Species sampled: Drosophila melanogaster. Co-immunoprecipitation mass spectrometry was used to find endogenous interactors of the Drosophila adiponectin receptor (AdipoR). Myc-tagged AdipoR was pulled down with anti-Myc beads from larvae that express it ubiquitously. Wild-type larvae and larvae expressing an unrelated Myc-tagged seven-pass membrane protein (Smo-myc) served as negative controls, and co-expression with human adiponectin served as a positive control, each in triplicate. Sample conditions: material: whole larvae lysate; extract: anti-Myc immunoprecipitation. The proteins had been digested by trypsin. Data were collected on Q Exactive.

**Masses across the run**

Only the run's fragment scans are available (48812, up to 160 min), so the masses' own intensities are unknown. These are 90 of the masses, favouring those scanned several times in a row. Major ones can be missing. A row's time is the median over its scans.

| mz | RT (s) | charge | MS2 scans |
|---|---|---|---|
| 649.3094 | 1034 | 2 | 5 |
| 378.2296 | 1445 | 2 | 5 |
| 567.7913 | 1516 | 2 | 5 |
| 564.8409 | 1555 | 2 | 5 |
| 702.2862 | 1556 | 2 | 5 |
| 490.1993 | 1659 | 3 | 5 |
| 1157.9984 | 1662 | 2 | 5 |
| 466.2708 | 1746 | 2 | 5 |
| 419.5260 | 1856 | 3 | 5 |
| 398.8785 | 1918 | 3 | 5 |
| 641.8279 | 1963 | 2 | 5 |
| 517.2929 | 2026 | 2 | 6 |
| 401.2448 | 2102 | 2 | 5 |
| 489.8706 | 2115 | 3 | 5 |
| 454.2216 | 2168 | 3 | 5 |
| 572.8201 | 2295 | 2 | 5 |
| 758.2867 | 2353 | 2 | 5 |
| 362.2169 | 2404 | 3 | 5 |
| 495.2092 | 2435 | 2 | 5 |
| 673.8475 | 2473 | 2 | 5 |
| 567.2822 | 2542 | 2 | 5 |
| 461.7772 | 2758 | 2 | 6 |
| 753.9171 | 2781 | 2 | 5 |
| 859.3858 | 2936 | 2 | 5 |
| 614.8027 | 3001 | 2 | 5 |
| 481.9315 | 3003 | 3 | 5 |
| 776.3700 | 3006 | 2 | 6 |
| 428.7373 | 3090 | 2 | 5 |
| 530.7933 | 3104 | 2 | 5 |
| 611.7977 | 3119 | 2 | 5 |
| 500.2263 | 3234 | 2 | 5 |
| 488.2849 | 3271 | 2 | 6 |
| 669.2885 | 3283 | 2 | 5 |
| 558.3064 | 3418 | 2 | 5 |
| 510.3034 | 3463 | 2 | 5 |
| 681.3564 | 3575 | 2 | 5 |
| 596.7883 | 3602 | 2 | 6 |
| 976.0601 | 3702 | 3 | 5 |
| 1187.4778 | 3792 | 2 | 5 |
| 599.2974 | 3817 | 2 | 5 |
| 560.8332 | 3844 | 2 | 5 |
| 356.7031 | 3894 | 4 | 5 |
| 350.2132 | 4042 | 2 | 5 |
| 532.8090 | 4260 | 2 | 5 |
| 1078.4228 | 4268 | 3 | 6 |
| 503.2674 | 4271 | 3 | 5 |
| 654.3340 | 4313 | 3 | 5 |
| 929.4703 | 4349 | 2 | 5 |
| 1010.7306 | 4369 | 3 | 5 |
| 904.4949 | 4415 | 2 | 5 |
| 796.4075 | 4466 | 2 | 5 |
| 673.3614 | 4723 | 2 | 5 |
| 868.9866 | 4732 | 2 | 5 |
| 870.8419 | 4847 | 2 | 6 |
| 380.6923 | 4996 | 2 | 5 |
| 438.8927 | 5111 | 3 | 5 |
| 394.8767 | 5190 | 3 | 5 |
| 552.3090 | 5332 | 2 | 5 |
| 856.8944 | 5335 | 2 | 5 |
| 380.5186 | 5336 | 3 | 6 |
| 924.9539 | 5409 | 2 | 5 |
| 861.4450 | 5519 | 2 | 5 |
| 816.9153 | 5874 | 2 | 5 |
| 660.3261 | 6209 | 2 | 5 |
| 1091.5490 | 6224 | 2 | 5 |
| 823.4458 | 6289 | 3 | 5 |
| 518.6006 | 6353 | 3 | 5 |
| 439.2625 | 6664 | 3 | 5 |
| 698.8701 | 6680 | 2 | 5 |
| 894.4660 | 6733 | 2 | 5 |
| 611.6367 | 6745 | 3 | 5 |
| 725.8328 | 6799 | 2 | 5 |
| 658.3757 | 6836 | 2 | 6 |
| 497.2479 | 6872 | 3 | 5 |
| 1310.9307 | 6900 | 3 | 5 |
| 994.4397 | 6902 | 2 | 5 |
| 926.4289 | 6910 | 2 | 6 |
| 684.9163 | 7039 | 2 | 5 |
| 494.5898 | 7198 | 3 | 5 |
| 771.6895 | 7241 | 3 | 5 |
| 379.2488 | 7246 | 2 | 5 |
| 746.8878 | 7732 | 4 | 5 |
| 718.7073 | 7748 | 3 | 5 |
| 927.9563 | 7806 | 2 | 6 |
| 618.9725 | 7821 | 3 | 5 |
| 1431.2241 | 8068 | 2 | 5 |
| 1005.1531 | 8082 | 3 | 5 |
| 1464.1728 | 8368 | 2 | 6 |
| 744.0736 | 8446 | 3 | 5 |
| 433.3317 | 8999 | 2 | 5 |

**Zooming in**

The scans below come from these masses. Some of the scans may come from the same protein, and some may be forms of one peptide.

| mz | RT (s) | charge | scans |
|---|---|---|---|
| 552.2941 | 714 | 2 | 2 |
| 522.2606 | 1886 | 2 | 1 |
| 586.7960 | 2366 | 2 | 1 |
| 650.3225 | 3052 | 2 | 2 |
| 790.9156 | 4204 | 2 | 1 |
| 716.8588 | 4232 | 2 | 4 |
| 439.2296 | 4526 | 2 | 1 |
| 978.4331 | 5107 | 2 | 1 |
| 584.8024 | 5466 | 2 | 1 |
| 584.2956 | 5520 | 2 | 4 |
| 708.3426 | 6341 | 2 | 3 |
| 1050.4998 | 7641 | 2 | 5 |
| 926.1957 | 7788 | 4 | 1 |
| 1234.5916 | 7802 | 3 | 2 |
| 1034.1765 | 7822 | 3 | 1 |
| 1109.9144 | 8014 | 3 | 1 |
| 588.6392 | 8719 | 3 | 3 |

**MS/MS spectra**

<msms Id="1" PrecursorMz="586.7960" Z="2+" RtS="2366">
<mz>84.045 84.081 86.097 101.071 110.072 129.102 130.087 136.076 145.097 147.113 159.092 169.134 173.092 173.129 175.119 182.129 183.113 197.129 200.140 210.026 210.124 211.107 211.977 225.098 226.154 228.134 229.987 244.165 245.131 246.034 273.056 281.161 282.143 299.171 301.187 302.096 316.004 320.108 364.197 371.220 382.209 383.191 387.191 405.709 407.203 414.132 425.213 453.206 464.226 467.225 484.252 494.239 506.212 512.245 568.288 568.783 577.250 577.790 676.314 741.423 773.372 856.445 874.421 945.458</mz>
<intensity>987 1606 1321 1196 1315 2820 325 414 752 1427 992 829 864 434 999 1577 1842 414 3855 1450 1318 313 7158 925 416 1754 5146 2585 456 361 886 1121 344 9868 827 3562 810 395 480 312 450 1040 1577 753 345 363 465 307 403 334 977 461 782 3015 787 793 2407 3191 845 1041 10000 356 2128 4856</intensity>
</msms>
Suggested sequence: QVATPVAGC[Carbamidomethyl]NR, very high, 99%
Protein: LD26327p (CG7298, Q7Z2C7)
Identified fragments: 773.372 (y7), 299.171 (b3), 945.458 (y9), 200.140 (a2), 577.790 (precursor-H2O++), 577.250 (y5), 874.421 (y8), 228.134 (b2), 387.191 (y7++), 210.124 (b2-H2O), 101.071 (a1), 281.161 (b3-H2O), 383.191 (b4-NH3), 175.119 (y1), 84.045 (imm Q-NH3), 173.092 (int AT), 676.314 (y6), 169.134 (int PV-CO), 506.212 (y4), 145.097 (int AT-CO), 382.209 (b4-H2O), 197.129 (int PV), 464.226 (y9-H2O++), 282.143 (b3-NH3), 211.107 (b2-NH3)

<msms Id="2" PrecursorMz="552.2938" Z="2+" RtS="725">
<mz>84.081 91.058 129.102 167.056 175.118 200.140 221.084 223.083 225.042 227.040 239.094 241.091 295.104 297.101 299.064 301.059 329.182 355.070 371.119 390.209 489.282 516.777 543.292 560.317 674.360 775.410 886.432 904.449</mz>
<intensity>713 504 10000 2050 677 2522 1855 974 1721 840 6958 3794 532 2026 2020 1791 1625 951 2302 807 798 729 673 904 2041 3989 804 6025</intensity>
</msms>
Suggested sequence: AKETNAVSQR, very high, 99%
Protein: Zinc finger protein indra (indra, Q8IRH5)
Identified fragments: 904.449 (y8), 775.410 (y7), 200.140 (b2), 674.360 (y6), 329.182 (b3), 560.317 (y5), 390.209 (y3), 886.432 (y8-H2O), 489.282 (y4), 516.777 (y9++), 84.081 (imm K-NH3), 175.118 (y1), 543.292 (precursor-H2O++)

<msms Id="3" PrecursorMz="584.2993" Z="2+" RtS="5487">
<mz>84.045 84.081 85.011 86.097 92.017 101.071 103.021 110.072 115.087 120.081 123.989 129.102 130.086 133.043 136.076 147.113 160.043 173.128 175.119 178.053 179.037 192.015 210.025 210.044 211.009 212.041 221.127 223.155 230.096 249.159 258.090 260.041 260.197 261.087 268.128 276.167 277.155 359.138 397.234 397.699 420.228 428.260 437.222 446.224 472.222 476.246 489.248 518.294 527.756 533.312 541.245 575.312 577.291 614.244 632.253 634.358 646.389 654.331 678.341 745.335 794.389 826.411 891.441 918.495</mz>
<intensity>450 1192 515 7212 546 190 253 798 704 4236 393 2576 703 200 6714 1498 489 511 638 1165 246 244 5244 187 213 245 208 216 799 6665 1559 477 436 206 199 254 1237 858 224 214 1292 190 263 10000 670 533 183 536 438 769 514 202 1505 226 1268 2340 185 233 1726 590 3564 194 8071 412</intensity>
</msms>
Suggested sequence: IYPC[Carbamidomethyl]TLC[Carbamidomethyl]IK, very high, 99%
Protein: Zinc finger protein indra (indra, Q8IRH5)
Identified fragments: 446.224 (y7++), 891.441 (y7), 86.097 (imm L/I), 136.076 (imm Y), 249.159 (a2), 794.389 (y6), 129.102 (y1-H2O), 634.358 (y5), 258.090 (int PC[Carbamidomethyl]), 147.113 (y1), 420.228 (y3), 632.253 (int PC[Carbamidomethyl]TLC[Carbamidomethyl]), 277.155 (b2), 84.081 (imm K-NH3), 359.138 (int PC[Carbamidomethyl]T), 230.096 (int PC[Carbamidomethyl]-CO), 533.312 (y4), 130.086 (y1-NH3), 472.222 (int PC[Carbamidomethyl]TL), 745.335 (int PC[Carbamidomethyl]TLC[Carbamidomethyl]I), 527.756 (y8++), 260.197 (y2), 437.222 (y7-H2O++), 397.699 (y6++), 133.043 (imm C(cam))

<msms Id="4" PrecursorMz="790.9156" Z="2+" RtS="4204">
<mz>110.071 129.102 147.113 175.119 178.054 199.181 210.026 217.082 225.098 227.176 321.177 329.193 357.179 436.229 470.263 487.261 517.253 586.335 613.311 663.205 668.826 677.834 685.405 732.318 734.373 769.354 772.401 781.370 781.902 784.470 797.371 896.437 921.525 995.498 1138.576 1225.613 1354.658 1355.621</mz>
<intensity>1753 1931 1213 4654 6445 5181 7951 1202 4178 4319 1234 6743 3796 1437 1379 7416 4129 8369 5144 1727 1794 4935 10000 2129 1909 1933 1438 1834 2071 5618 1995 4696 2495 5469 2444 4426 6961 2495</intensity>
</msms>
Suggested sequence: ILESGC[Carbamidomethyl]HVVVGTPGR, very high, 99%
Protein: Eukaryotic initiation factor 4A (eIF4A, Q02748)
Identified fragments: 685.405 (y7), 586.335 (y6), 487.261 (y5), 1354.658 (y13), 329.193 (y3), 784.470 (y8), 995.498 (b9), 199.181 (a2), 613.311 (y12++), 677.834 (y13++), 896.437 (b8), 175.119 (y1), 1225.613 (y12), 227.176 (b2), 921.525 (y9), 1138.576 (y11), 781.902 (precursor-H2O++), 797.371 (b7), 734.373 (y14++), 668.826 (y13-H2O++), 110.071 (imm H), 217.082 (int ES)

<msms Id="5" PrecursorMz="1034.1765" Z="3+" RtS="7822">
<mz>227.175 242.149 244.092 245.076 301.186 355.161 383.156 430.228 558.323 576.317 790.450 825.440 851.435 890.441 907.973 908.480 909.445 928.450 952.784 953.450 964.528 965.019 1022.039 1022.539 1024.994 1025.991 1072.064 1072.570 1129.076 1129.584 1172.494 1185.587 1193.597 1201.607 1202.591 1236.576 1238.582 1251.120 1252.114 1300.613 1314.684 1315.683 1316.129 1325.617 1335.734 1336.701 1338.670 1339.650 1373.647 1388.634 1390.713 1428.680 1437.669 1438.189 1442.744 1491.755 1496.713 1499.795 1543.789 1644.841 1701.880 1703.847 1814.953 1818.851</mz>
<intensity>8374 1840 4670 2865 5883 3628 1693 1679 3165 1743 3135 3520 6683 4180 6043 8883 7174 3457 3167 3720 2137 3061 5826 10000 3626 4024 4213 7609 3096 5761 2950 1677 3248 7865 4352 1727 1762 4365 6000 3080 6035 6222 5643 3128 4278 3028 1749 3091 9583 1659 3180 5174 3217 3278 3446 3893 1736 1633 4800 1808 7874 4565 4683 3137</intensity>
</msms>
Suggested sequence: ILQDEDEDVDILGTTQIENTAEKVEGPK at M+1, high, 90%; ILQ[Deamidated]DEDEDVDILGTTQIENTAEKVEGPK, very low, 5%
The 1 Da shift has two readings: isotope or deamidation.
Protein: Zinc finger protein indra (indra, Q8IRH5)
Identified fragments for the first candidate: 1022.539 (y19++ isotope), 908.480 (y17++ isotope), 227.175 (b2), 1701.880 (y16), 1201.607 (y11), 1072.570 (y10), 851.435 (y16++), 1315.683 (y12 isotope), 907.973 (y17++), 1314.684 (y12), 301.186 (y3), 1022.039 (y19++), 1129.584 (y21++ isotope), 1428.680 (b26++), 1543.789 (y14), 1814.953 (y17), 1251.120 (y23++), 1442.744 (y13), 1193.597 (y22++), 1437.669 (b13-H2O), 1129.076 (y21++), 1172.494 (b10), 964.528 (y18++), 1644.841 (y15), 430.228 (y4)

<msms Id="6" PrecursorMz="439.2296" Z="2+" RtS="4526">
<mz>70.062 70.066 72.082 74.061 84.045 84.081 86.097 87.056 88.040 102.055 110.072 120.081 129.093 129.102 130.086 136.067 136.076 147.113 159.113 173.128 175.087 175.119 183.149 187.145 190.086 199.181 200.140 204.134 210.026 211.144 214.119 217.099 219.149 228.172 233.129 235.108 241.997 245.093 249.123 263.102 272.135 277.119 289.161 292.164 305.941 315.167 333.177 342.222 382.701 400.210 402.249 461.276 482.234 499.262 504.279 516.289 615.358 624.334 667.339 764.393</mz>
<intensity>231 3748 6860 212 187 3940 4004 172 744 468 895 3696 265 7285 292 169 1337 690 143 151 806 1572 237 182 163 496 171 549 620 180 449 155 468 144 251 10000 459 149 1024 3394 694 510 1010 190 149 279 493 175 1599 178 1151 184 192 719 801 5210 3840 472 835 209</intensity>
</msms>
Suggested sequence: DFVNINR, very high, 99%
Protein: GEO09033p1 (BcDNA:LP01642, Q9VYV6)
Identified fragments: 235.108 (a2), 72.082 (imm V), 516.289 (y4), 86.097 (imm L/I), 615.358 (y5), 120.081 (imm F), 263.102 (b2), 175.119 (y1), 402.249 (y3), 289.161 (y2), 88.040 (a1), 499.262 (y4-NH3), 272.135 (y2-NH3), 214.119 (int VN), 87.056 (imm N), 245.093 (b2-H2O)

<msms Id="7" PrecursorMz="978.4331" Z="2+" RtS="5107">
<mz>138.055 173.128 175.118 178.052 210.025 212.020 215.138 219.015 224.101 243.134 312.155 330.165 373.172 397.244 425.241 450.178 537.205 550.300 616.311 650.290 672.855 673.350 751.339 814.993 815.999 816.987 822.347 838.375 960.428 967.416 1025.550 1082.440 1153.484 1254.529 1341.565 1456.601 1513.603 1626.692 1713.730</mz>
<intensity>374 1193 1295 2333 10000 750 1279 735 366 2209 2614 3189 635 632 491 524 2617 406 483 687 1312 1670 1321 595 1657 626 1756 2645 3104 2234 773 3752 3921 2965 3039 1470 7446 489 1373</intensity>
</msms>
Suggested sequence: LESIGDSTADESTLSC[Carbamidomethyl]DR, very high, 99%
Protein: Zinc finger protein indra (indra, Q8IRH5)
Identified fragments: 1513.603 (y14), 1153.484 (y10), 1082.440 (y9), 330.165 (b3), 1341.565 (y12), 1254.529 (y11), 838.375 (y7), 537.205 (y4), 312.155 (b3-H2O), 967.416 (y8), 243.134 (b2), 1456.601 (y13), 1713.730 (y16), 751.339 (y6), 175.118 (y1), 215.138 (a2), 650.290 (y5), 373.172 (int SIGD), 450.178 (y3), 425.241 (b4-H2O), 1626.692 (y15)

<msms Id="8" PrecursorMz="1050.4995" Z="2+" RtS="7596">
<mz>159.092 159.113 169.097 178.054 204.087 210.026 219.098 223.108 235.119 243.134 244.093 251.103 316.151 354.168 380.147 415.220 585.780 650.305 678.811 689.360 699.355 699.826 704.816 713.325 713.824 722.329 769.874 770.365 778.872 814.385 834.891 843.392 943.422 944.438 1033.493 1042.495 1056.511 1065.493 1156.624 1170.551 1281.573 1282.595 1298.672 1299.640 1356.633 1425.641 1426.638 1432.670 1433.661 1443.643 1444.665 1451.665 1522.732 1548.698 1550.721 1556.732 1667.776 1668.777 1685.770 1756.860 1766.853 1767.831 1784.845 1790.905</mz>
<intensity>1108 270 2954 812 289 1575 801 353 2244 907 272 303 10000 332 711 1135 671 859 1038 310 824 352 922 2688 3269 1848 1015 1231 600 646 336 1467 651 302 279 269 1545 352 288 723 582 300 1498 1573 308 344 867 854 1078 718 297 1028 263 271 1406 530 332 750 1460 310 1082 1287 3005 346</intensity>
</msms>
Suggested sequence: HPHDVIDELNEGSIEVPAE, very high, 99%
Protein: Large ribosomal subunit protein uL11 (RpL12, Q4V5X9)
Identified fragments: 316.151 (y3), 713.824 (b13-NH3++), 1784.845 (b16), 169.097 (int PA), 713.325 (b13-H2O++), 235.119 (b2), 722.329 (b13++), 1056.511 (b9), 843.392 (b15++), 1685.770 (b15), 1767.831 (b16-NH3), 770.365 (b14-NH3++), 415.220 (y4), 1766.853 (b16-H2O), 678.811 (b12++), 769.874 (b14-H2O++), 243.134 (int EL), 1426.638 (b13-NH3), 650.305 (b11++), 699.355 (b6), 219.098 (y2), 1170.551 (b10), 1443.643 (b13), 585.780 (b10++), 943.422 (b8), 814.385 (b7), 778.872 (b14++), 1281.573 (b11-H2O), 1556.732 (b14), 1425.641 (b13-H2O), 354.168 (b3-H2O), 1667.776 (b15-H2O), 1756.860 (a16), 1356.633 (b12), 244.093 (int NE)

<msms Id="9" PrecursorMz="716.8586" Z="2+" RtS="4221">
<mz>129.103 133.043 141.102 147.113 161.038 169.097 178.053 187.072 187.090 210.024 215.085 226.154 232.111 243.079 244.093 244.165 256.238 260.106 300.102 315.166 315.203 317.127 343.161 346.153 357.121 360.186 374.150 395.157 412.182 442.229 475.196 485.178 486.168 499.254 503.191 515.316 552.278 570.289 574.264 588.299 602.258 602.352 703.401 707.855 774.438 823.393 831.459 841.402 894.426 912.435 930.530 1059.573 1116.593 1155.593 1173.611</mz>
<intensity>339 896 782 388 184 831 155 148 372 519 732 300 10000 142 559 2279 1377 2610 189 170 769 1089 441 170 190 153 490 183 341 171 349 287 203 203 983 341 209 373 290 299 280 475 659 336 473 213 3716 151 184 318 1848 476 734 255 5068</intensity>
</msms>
Suggested sequence: C[Carbamidomethyl]VGGEVGATSSLAPK, very high, 99%
Protein: Large ribosomal subunit protein uL11 (RpL12, Q4V5X9)
Identified fragments: 232.111 (a2), 1173.611 (y13), 831.459 (y9), 260.106 (b2), 244.165 (y2), 930.530 (y10), 317.127 (b3), 503.191 (b5), 133.043 (a1), 169.097 (int AP), 141.102 (int AP-CO), 315.203 (y3), 1116.593 (y12), 703.401 (y7), 244.093 (int GGE), 374.150 (b4), 1059.573 (y11), 602.352 (y6), 774.438 (y8), 343.161 (int VGGE), 147.113 (y1), 475.196 (a5), 515.316 (y5), 129.103 (y1-H2O), 707.855 (precursor-H2O++), 226.154 (y2-H2O), 574.264 (a6), 485.178 (b5-H2O), 602.258 (b6), 1155.593 (y13-H2O), 346.153 (a4), 187.072 (int GE)

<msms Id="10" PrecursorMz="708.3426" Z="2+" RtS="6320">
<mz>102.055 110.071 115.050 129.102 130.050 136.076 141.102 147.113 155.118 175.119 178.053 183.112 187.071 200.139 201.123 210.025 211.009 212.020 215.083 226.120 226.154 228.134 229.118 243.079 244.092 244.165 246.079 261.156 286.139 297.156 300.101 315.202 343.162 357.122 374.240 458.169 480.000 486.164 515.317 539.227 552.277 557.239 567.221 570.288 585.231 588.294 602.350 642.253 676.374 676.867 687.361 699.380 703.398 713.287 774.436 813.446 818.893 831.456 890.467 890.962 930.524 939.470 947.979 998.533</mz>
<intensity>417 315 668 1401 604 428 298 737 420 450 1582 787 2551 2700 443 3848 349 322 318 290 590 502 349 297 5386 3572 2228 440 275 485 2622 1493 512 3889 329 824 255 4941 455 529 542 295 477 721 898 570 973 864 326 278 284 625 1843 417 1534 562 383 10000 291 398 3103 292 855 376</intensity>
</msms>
Against scan 9, the neutral mass is about 17.03 Da lighter. Shared peaks include that scan's y2, y3, y5, y6, y7, y8, y9 and y10. Moved by the same mass: that scan's b2 to 243.079, b3 to 300.101, b4 to 357.122, b5 to 486.164, b6 to 585.231.
Suggested sequence: C[Pyro-carbamidomethyl]VGGEVGATSSLAPK, moderate, 75%; anything else, very low, 25%
Protein: Large ribosomal subunit protein uL11 (RpL12, Q4V5X9), if the peptide is right
Identified fragments: 831.456 (y9), 244.092 (int GGE), 486.164 (b5), 357.122 (b4), 244.165 (y2), 930.524 (y10), 300.101 (b3), 187.071 (int GE), 703.398 (y7), 774.436 (y8), 315.202 (y3), 129.102 (y1-H2O), 602.350 (y6), 585.231 (b6), 642.253 (b7), 458.169 (a5), 183.112 (int SL-H2O), 147.113 (y1), 115.050 (int GG), 226.154 (y2-H2O), 813.446 (y9-H2O), 343.162 (int VGGE), 228.134 (int VGA), 567.221 (b6-H2O), 515.317 (y5), 201.123 (int SL), 713.287 (b8), 102.055 (imm E), 229.118 (int EV), 215.083 (a2), 243.079 (b2), 557.239 (a6), 286.139 (int GEV)

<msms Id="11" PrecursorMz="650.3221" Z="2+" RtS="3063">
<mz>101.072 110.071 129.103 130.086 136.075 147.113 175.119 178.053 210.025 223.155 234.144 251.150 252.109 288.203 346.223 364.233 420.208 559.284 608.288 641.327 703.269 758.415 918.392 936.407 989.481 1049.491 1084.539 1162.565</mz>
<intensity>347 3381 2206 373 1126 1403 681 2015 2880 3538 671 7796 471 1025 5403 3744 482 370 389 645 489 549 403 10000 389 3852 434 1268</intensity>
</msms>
Suggested sequence: HLIPC[Carbamidomethyl]ATSGESK, very high, 99%
Protein: 14-3-3 protein epsilon (14-3-3epsilon, P92177)
Identified fragments: 936.407 (y9), 251.150 (b2), 346.223 (b3-H2O), 1049.491 (y10), 364.233 (b3), 223.155 (a2), 110.071 (imm H), 129.103 (y1-H2O), 147.113 (y1), 1162.565 (y11), 234.144 (y2), 420.208 (y4), 918.392 (y9-H2O), 608.288 (y6), 130.086 (y1-NH3)

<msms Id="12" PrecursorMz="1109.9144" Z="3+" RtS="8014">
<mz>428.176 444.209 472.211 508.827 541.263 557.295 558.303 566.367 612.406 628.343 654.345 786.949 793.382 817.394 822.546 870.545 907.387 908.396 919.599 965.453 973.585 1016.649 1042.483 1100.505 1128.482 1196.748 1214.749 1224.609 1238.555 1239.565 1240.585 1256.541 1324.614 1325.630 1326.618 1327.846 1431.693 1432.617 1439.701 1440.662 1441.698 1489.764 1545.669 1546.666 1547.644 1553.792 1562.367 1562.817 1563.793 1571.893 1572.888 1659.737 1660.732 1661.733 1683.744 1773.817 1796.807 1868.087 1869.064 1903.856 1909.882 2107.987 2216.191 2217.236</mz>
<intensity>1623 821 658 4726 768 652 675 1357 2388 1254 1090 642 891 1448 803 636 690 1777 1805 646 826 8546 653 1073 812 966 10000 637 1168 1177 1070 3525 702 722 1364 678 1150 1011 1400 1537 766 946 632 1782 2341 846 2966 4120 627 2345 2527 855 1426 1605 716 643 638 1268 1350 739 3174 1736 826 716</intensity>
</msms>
Suggested sequence: no confident match

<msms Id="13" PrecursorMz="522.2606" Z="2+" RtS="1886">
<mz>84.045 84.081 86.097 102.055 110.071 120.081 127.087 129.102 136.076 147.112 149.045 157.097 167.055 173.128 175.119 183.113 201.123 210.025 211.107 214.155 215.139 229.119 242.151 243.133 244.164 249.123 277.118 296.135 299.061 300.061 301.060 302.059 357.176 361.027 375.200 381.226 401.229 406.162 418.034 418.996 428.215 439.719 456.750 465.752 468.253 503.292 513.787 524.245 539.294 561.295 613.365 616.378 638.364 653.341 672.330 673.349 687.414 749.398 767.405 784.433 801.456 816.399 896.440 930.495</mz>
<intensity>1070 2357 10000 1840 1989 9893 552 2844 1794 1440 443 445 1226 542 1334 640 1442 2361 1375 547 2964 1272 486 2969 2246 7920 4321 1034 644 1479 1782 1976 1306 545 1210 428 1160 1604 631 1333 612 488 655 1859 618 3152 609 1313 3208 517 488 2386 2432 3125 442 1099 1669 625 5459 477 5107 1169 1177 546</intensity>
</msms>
Suggested sequence: FEEVASHPK, very high, 99%
Protein: RalA-binding protein 1 (Rlip, Q9VDG2)
Identified fragments: 120.081 (imm F), 249.123 (a2), 767.405 (y7), 277.118 (b2), 539.294 (y5), 129.102 (y1-H2O), 638.364 (y6), 84.081 (imm K-NH3), 244.164 (y2), 110.071 (imm H), 102.055 (imm E), 406.162 (b3), 147.112 (y1), 375.200 (y7-H2O++), 896.440 (y8), 84.045 (imm E-H2O), 296.135 (int ASH), 749.398 (y7-H2O), 468.253 (y4), 439.719 (y8-H2O++), 381.226 (y3)
Probable second peptide in the scan: IENAIAERK, charge 2, m/z 522.30; its peaks: 243.133 (b2), 357.176 (b3), 428.215 (b4), 503.292 (y4), 616.378 (y5), 687.414 (y6), 801.456 (y7), 930.495 (y8)

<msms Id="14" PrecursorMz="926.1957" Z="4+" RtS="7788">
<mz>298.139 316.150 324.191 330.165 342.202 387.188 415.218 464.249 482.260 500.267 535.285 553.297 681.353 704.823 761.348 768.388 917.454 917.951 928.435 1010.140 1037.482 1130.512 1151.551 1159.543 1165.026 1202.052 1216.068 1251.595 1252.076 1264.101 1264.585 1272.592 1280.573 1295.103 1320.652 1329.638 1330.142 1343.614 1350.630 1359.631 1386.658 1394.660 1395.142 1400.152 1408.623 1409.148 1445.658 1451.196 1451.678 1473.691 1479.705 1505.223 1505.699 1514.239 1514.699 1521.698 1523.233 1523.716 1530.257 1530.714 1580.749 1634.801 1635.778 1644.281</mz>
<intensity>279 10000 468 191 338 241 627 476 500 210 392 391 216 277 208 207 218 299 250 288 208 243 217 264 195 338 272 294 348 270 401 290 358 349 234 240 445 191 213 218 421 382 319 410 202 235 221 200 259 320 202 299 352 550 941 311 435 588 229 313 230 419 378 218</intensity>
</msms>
Against scan 8, the neutral mass is about 1601.77 Da heavier. The peaks in common include that scan's y3 and y4. Shifted by that mass, divided by the ion's charge: scan 8's b10++ to 1386.658 (b26++ here), b11++ to 1451.196 (b27++ here), b12++ to 1479.705 (b28++ here), b13++ to 1523.233 (b29++ here), b15++ to 1644.281 (b31++ here).
Suggested sequence: EVLGTAQSVGC[Carbamidomethyl]TVDGKHPHDVIDELNEGSIEVPAE, high, 90%
Protein: Large ribosomal subunit protein uL11 (RpL12, Q4V5X9)
Identified fragments: 316.150 (y3), 1514.699 (y14), 415.218 (y4), 1514.239 (b29-H2O++), 482.260 (b5-H2O), 324.191 (b3-H2O), 1330.142 (b25++ isotope), 1523.233 (b29++), 1386.658 (b26++), 1400.152 (y26-H2O++), 1264.585 (b24-NH3++), 553.297 (b6-H2O), 1635.778 (b31-NH3++), 342.202 (b3), 298.139 (y3-H2O), 1264.101 (b24-H2O++), 387.188 (int EGSI), 1329.638 (b25++), 1409.148 (y26++), 1320.652 (b25-H2O++), 1644.281 (b31++), 681.353 (b7-H2O), 500.267 (b5), 768.388 (b8-H2O), 1479.705 (b28++), 1451.196 (b27++), 330.165 (int SIE)

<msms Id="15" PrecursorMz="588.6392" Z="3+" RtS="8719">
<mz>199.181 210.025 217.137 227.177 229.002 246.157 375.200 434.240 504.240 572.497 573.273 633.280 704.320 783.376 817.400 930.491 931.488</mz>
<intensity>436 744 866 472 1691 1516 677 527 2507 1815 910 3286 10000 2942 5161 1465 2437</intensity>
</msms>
Suggested sequence: ENNVYKAKLAEQ[Deamidated]AER, high, 90%
Protein: 14-3-3 protein epsilon (14-3-3epsilon, P92177)
Identified fragments: 704.320 (y6), 817.400 (y7), 633.280 (y5), 504.240 (y4), 375.200 (y3)

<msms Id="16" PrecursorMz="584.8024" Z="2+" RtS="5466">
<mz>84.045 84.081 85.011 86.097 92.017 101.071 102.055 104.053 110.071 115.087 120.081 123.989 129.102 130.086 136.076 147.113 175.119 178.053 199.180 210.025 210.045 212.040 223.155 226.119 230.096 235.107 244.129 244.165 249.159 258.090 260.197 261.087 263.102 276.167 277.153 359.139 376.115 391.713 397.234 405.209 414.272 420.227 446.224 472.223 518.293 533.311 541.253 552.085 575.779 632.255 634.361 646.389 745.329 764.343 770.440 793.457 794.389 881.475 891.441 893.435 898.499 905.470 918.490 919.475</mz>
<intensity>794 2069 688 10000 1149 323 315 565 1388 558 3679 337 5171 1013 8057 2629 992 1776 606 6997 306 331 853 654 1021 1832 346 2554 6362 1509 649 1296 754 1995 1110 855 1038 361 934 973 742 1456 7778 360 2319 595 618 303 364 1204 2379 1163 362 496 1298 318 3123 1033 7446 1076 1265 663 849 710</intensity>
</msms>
Suggested sequence: IYPC[Carbamidomethyl]TLC[Carbamidomethyl]IK at M+1, very high, 99%
Protein: Zinc finger protein indra (indra, Q8IRH5)
Identified fragments: 86.097 (imm L/I), 136.076 (imm Y), 446.224 (y7++), 891.441 (y7), 249.159 (a2), 129.102 (y1-H2O), 794.389 (y6), 147.113 (y1), 634.361 (y5), 84.081 (imm K-NH3), 258.090 (int PC[Carbamidomethyl]), 420.227 (y3), 632.255 (int PC[Carbamidomethyl]TLC[Carbamidomethyl]), 277.153 (b2), 230.096 (int PC[Carbamidomethyl]-CO), 130.086 (y1-NH3), 359.139 (int PC[Carbamidomethyl]T), 260.197 (y2), 533.311 (y4), 575.779 (precursor-NH3++), 472.223 (int PC[Carbamidomethyl]TL)

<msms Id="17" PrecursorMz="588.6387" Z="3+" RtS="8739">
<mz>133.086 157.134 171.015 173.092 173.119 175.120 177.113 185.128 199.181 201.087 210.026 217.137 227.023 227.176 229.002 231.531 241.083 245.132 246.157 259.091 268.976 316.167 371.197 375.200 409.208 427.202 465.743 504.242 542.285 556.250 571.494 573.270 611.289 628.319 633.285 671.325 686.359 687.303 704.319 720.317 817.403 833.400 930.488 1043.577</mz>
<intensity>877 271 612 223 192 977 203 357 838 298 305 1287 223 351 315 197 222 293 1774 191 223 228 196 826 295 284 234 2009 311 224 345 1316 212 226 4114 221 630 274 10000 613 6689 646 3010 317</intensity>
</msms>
The same precursor as scan 15 and at about the same time. Shared peaks include that scan's y3, y4, y5, y6 and y7.
Suggested sequence: ENNVYKAKLAEQ[Deamidated]AER, high, 85%; anything else, very low, 15%
Protein: 14-3-3 protein epsilon (14-3-3epsilon, P92177)
Identified fragments: 704.319 (y6), 817.403 (y7), 633.285 (y5), 504.242 (y4), 175.120 (y1), 375.200 (y3), 686.359 (b12-H2O++), 185.128 (int LA), 201.087 (int AE), 409.208 (y7++), 687.303 (y6-NH3), 157.134 (int LA-CO), 465.743 (b8-NH3++), 173.092 (int AE-CO), 241.083 (int EQ[Deamidated]-H2O), 259.091 (int EQ[Deamidated])

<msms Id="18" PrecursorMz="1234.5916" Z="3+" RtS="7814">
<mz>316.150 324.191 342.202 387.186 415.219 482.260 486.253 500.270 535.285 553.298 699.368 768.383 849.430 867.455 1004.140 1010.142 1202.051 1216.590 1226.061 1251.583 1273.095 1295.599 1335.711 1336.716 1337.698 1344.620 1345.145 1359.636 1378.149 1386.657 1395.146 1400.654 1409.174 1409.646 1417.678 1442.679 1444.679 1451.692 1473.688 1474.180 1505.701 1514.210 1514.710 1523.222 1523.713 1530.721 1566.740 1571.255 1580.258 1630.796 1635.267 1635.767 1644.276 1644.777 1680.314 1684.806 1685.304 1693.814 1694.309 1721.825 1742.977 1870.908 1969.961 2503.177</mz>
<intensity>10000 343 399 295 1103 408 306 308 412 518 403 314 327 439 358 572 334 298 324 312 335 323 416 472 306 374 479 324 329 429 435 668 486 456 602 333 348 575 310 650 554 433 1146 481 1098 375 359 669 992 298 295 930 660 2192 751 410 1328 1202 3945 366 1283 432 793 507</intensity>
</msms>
Same neutral mass as scan 14, at another charge and at about the same time. The peaks in common include scan 14's b3, b5, b26++, b29++, b31++, y3, y4 and y14.
Suggested sequence: EVLGTAQSVGC[Carbamidomethyl]TVDGKHPHDVIDELNEGSIEVPAE, high, 90%
Protein: Large ribosomal subunit protein uL11 (RpL12, Q4V5X9)
Identified fragments: 316.150 (y3), 1694.309 (b32++ isotope), 1644.777 (b31++ isotope), 1685.304 (b32-NH3++), 1693.814 (b32++), 1514.710 (y14), 415.219 (y4), 1523.713 (b29++ isotope), 1635.767 (b31-NH3++), 1571.255 (b30-NH3++), 1400.654 (b14-NH3), 1644.276 (b31++), 1417.678 (b14), 553.298 (b6-H2O), 1523.222 (b29++), 867.455 (b9-H2O), 1514.210 (b29-H2O++), 1386.657 (b26++), 1684.806 (b32-H2O++), 482.260 (b5-H2O), 699.368 (b7), 342.202 (b3), 1721.825 (b17-H2O), 324.191 (b3-H2O), 1273.095 (b24++), 1442.679 (b27-NH3++), 1378.149 (b26-NH3++), 768.383 (b8-H2O), 500.270 (b5), 1635.267 (b31-H2O++), 387.186 (int EGSI)

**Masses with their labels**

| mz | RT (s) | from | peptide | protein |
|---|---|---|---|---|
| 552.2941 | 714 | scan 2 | AKETNAVSQR | indra |
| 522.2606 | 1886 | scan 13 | FEEVASHPK | Rlip |
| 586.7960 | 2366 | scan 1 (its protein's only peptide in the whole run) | QVATPVAGC[Carbamidomethyl]NR | LD26327p (Q7Z2C7) (rests on one peptide) |
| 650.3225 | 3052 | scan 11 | HLIPC[Carbamidomethyl]ATSGESK | 14-3-3epsilon |
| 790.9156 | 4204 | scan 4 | ILESGC[Carbamidomethyl]HVVVGTPGR | eIF4A |
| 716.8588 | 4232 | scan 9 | C[Carbamidomethyl]VGGEVGATSSLAPK | RpL12 |
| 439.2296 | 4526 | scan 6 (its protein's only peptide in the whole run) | DFVNINR | GEO09033p1 (Q9VYV6) (rests on one peptide) |
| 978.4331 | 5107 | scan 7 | LESIGDSTADESTLSC[Carbamidomethyl]DR | indra |
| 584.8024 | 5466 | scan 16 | IYPC[Carbamidomethyl]TLC[Carbamidomethyl]IK at M+1 | indra |
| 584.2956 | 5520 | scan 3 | IYPC[Carbamidomethyl]TLC[Carbamidomethyl]IK | indra |
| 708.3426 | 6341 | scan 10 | C[Pyro-carbamidomethyl]VGGEVGATSSLAPK (uncertain) | RpL12, if the peptide is right |
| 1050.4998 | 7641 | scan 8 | HPHDVIDELNEGSIEVPAE | RpL12 |
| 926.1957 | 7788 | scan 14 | EVLGTAQSVGC[Carbamidomethyl]TVDGKHPHDVIDELNEGSIEVPAE | RpL12 |
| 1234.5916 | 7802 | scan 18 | EVLGTAQSVGC[Carbamidomethyl]TVDGKHPHDVIDELNEGSIEVPAE | RpL12 |
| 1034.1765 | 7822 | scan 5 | ILQDEDEDVDILGTTQIENTAEKVEGPK at M+1 | indra |
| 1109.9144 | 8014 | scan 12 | not assigned | - |
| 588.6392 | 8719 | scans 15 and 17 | ENNVYKAKLAEQ[Deamidated]AER | 14-3-3epsilon |

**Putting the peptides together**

- Scans 2, 3, 5, 7 and 16: 4 peptides of Zinc finger protein indra (indra, Q8IRH5). These scans cover residues 258-266, 314-323, 483-510 and 640-657 of its 733 residues.
- Scans 8, 9, 14 and 18: 3 peptides of Large ribosomal subunit protein uL11 (RpL12, Q4V5X9). These scans cover residues 159-173 and 273-307 of its 307 residues. Scan 10 may belong here too.
- Scans 11, 15 and 17: 2 peptides of 14-3-3 protein epsilon (14-3-3epsilon, P92177). These scans cover residues 5-19 and 107-118 of its 262 residues.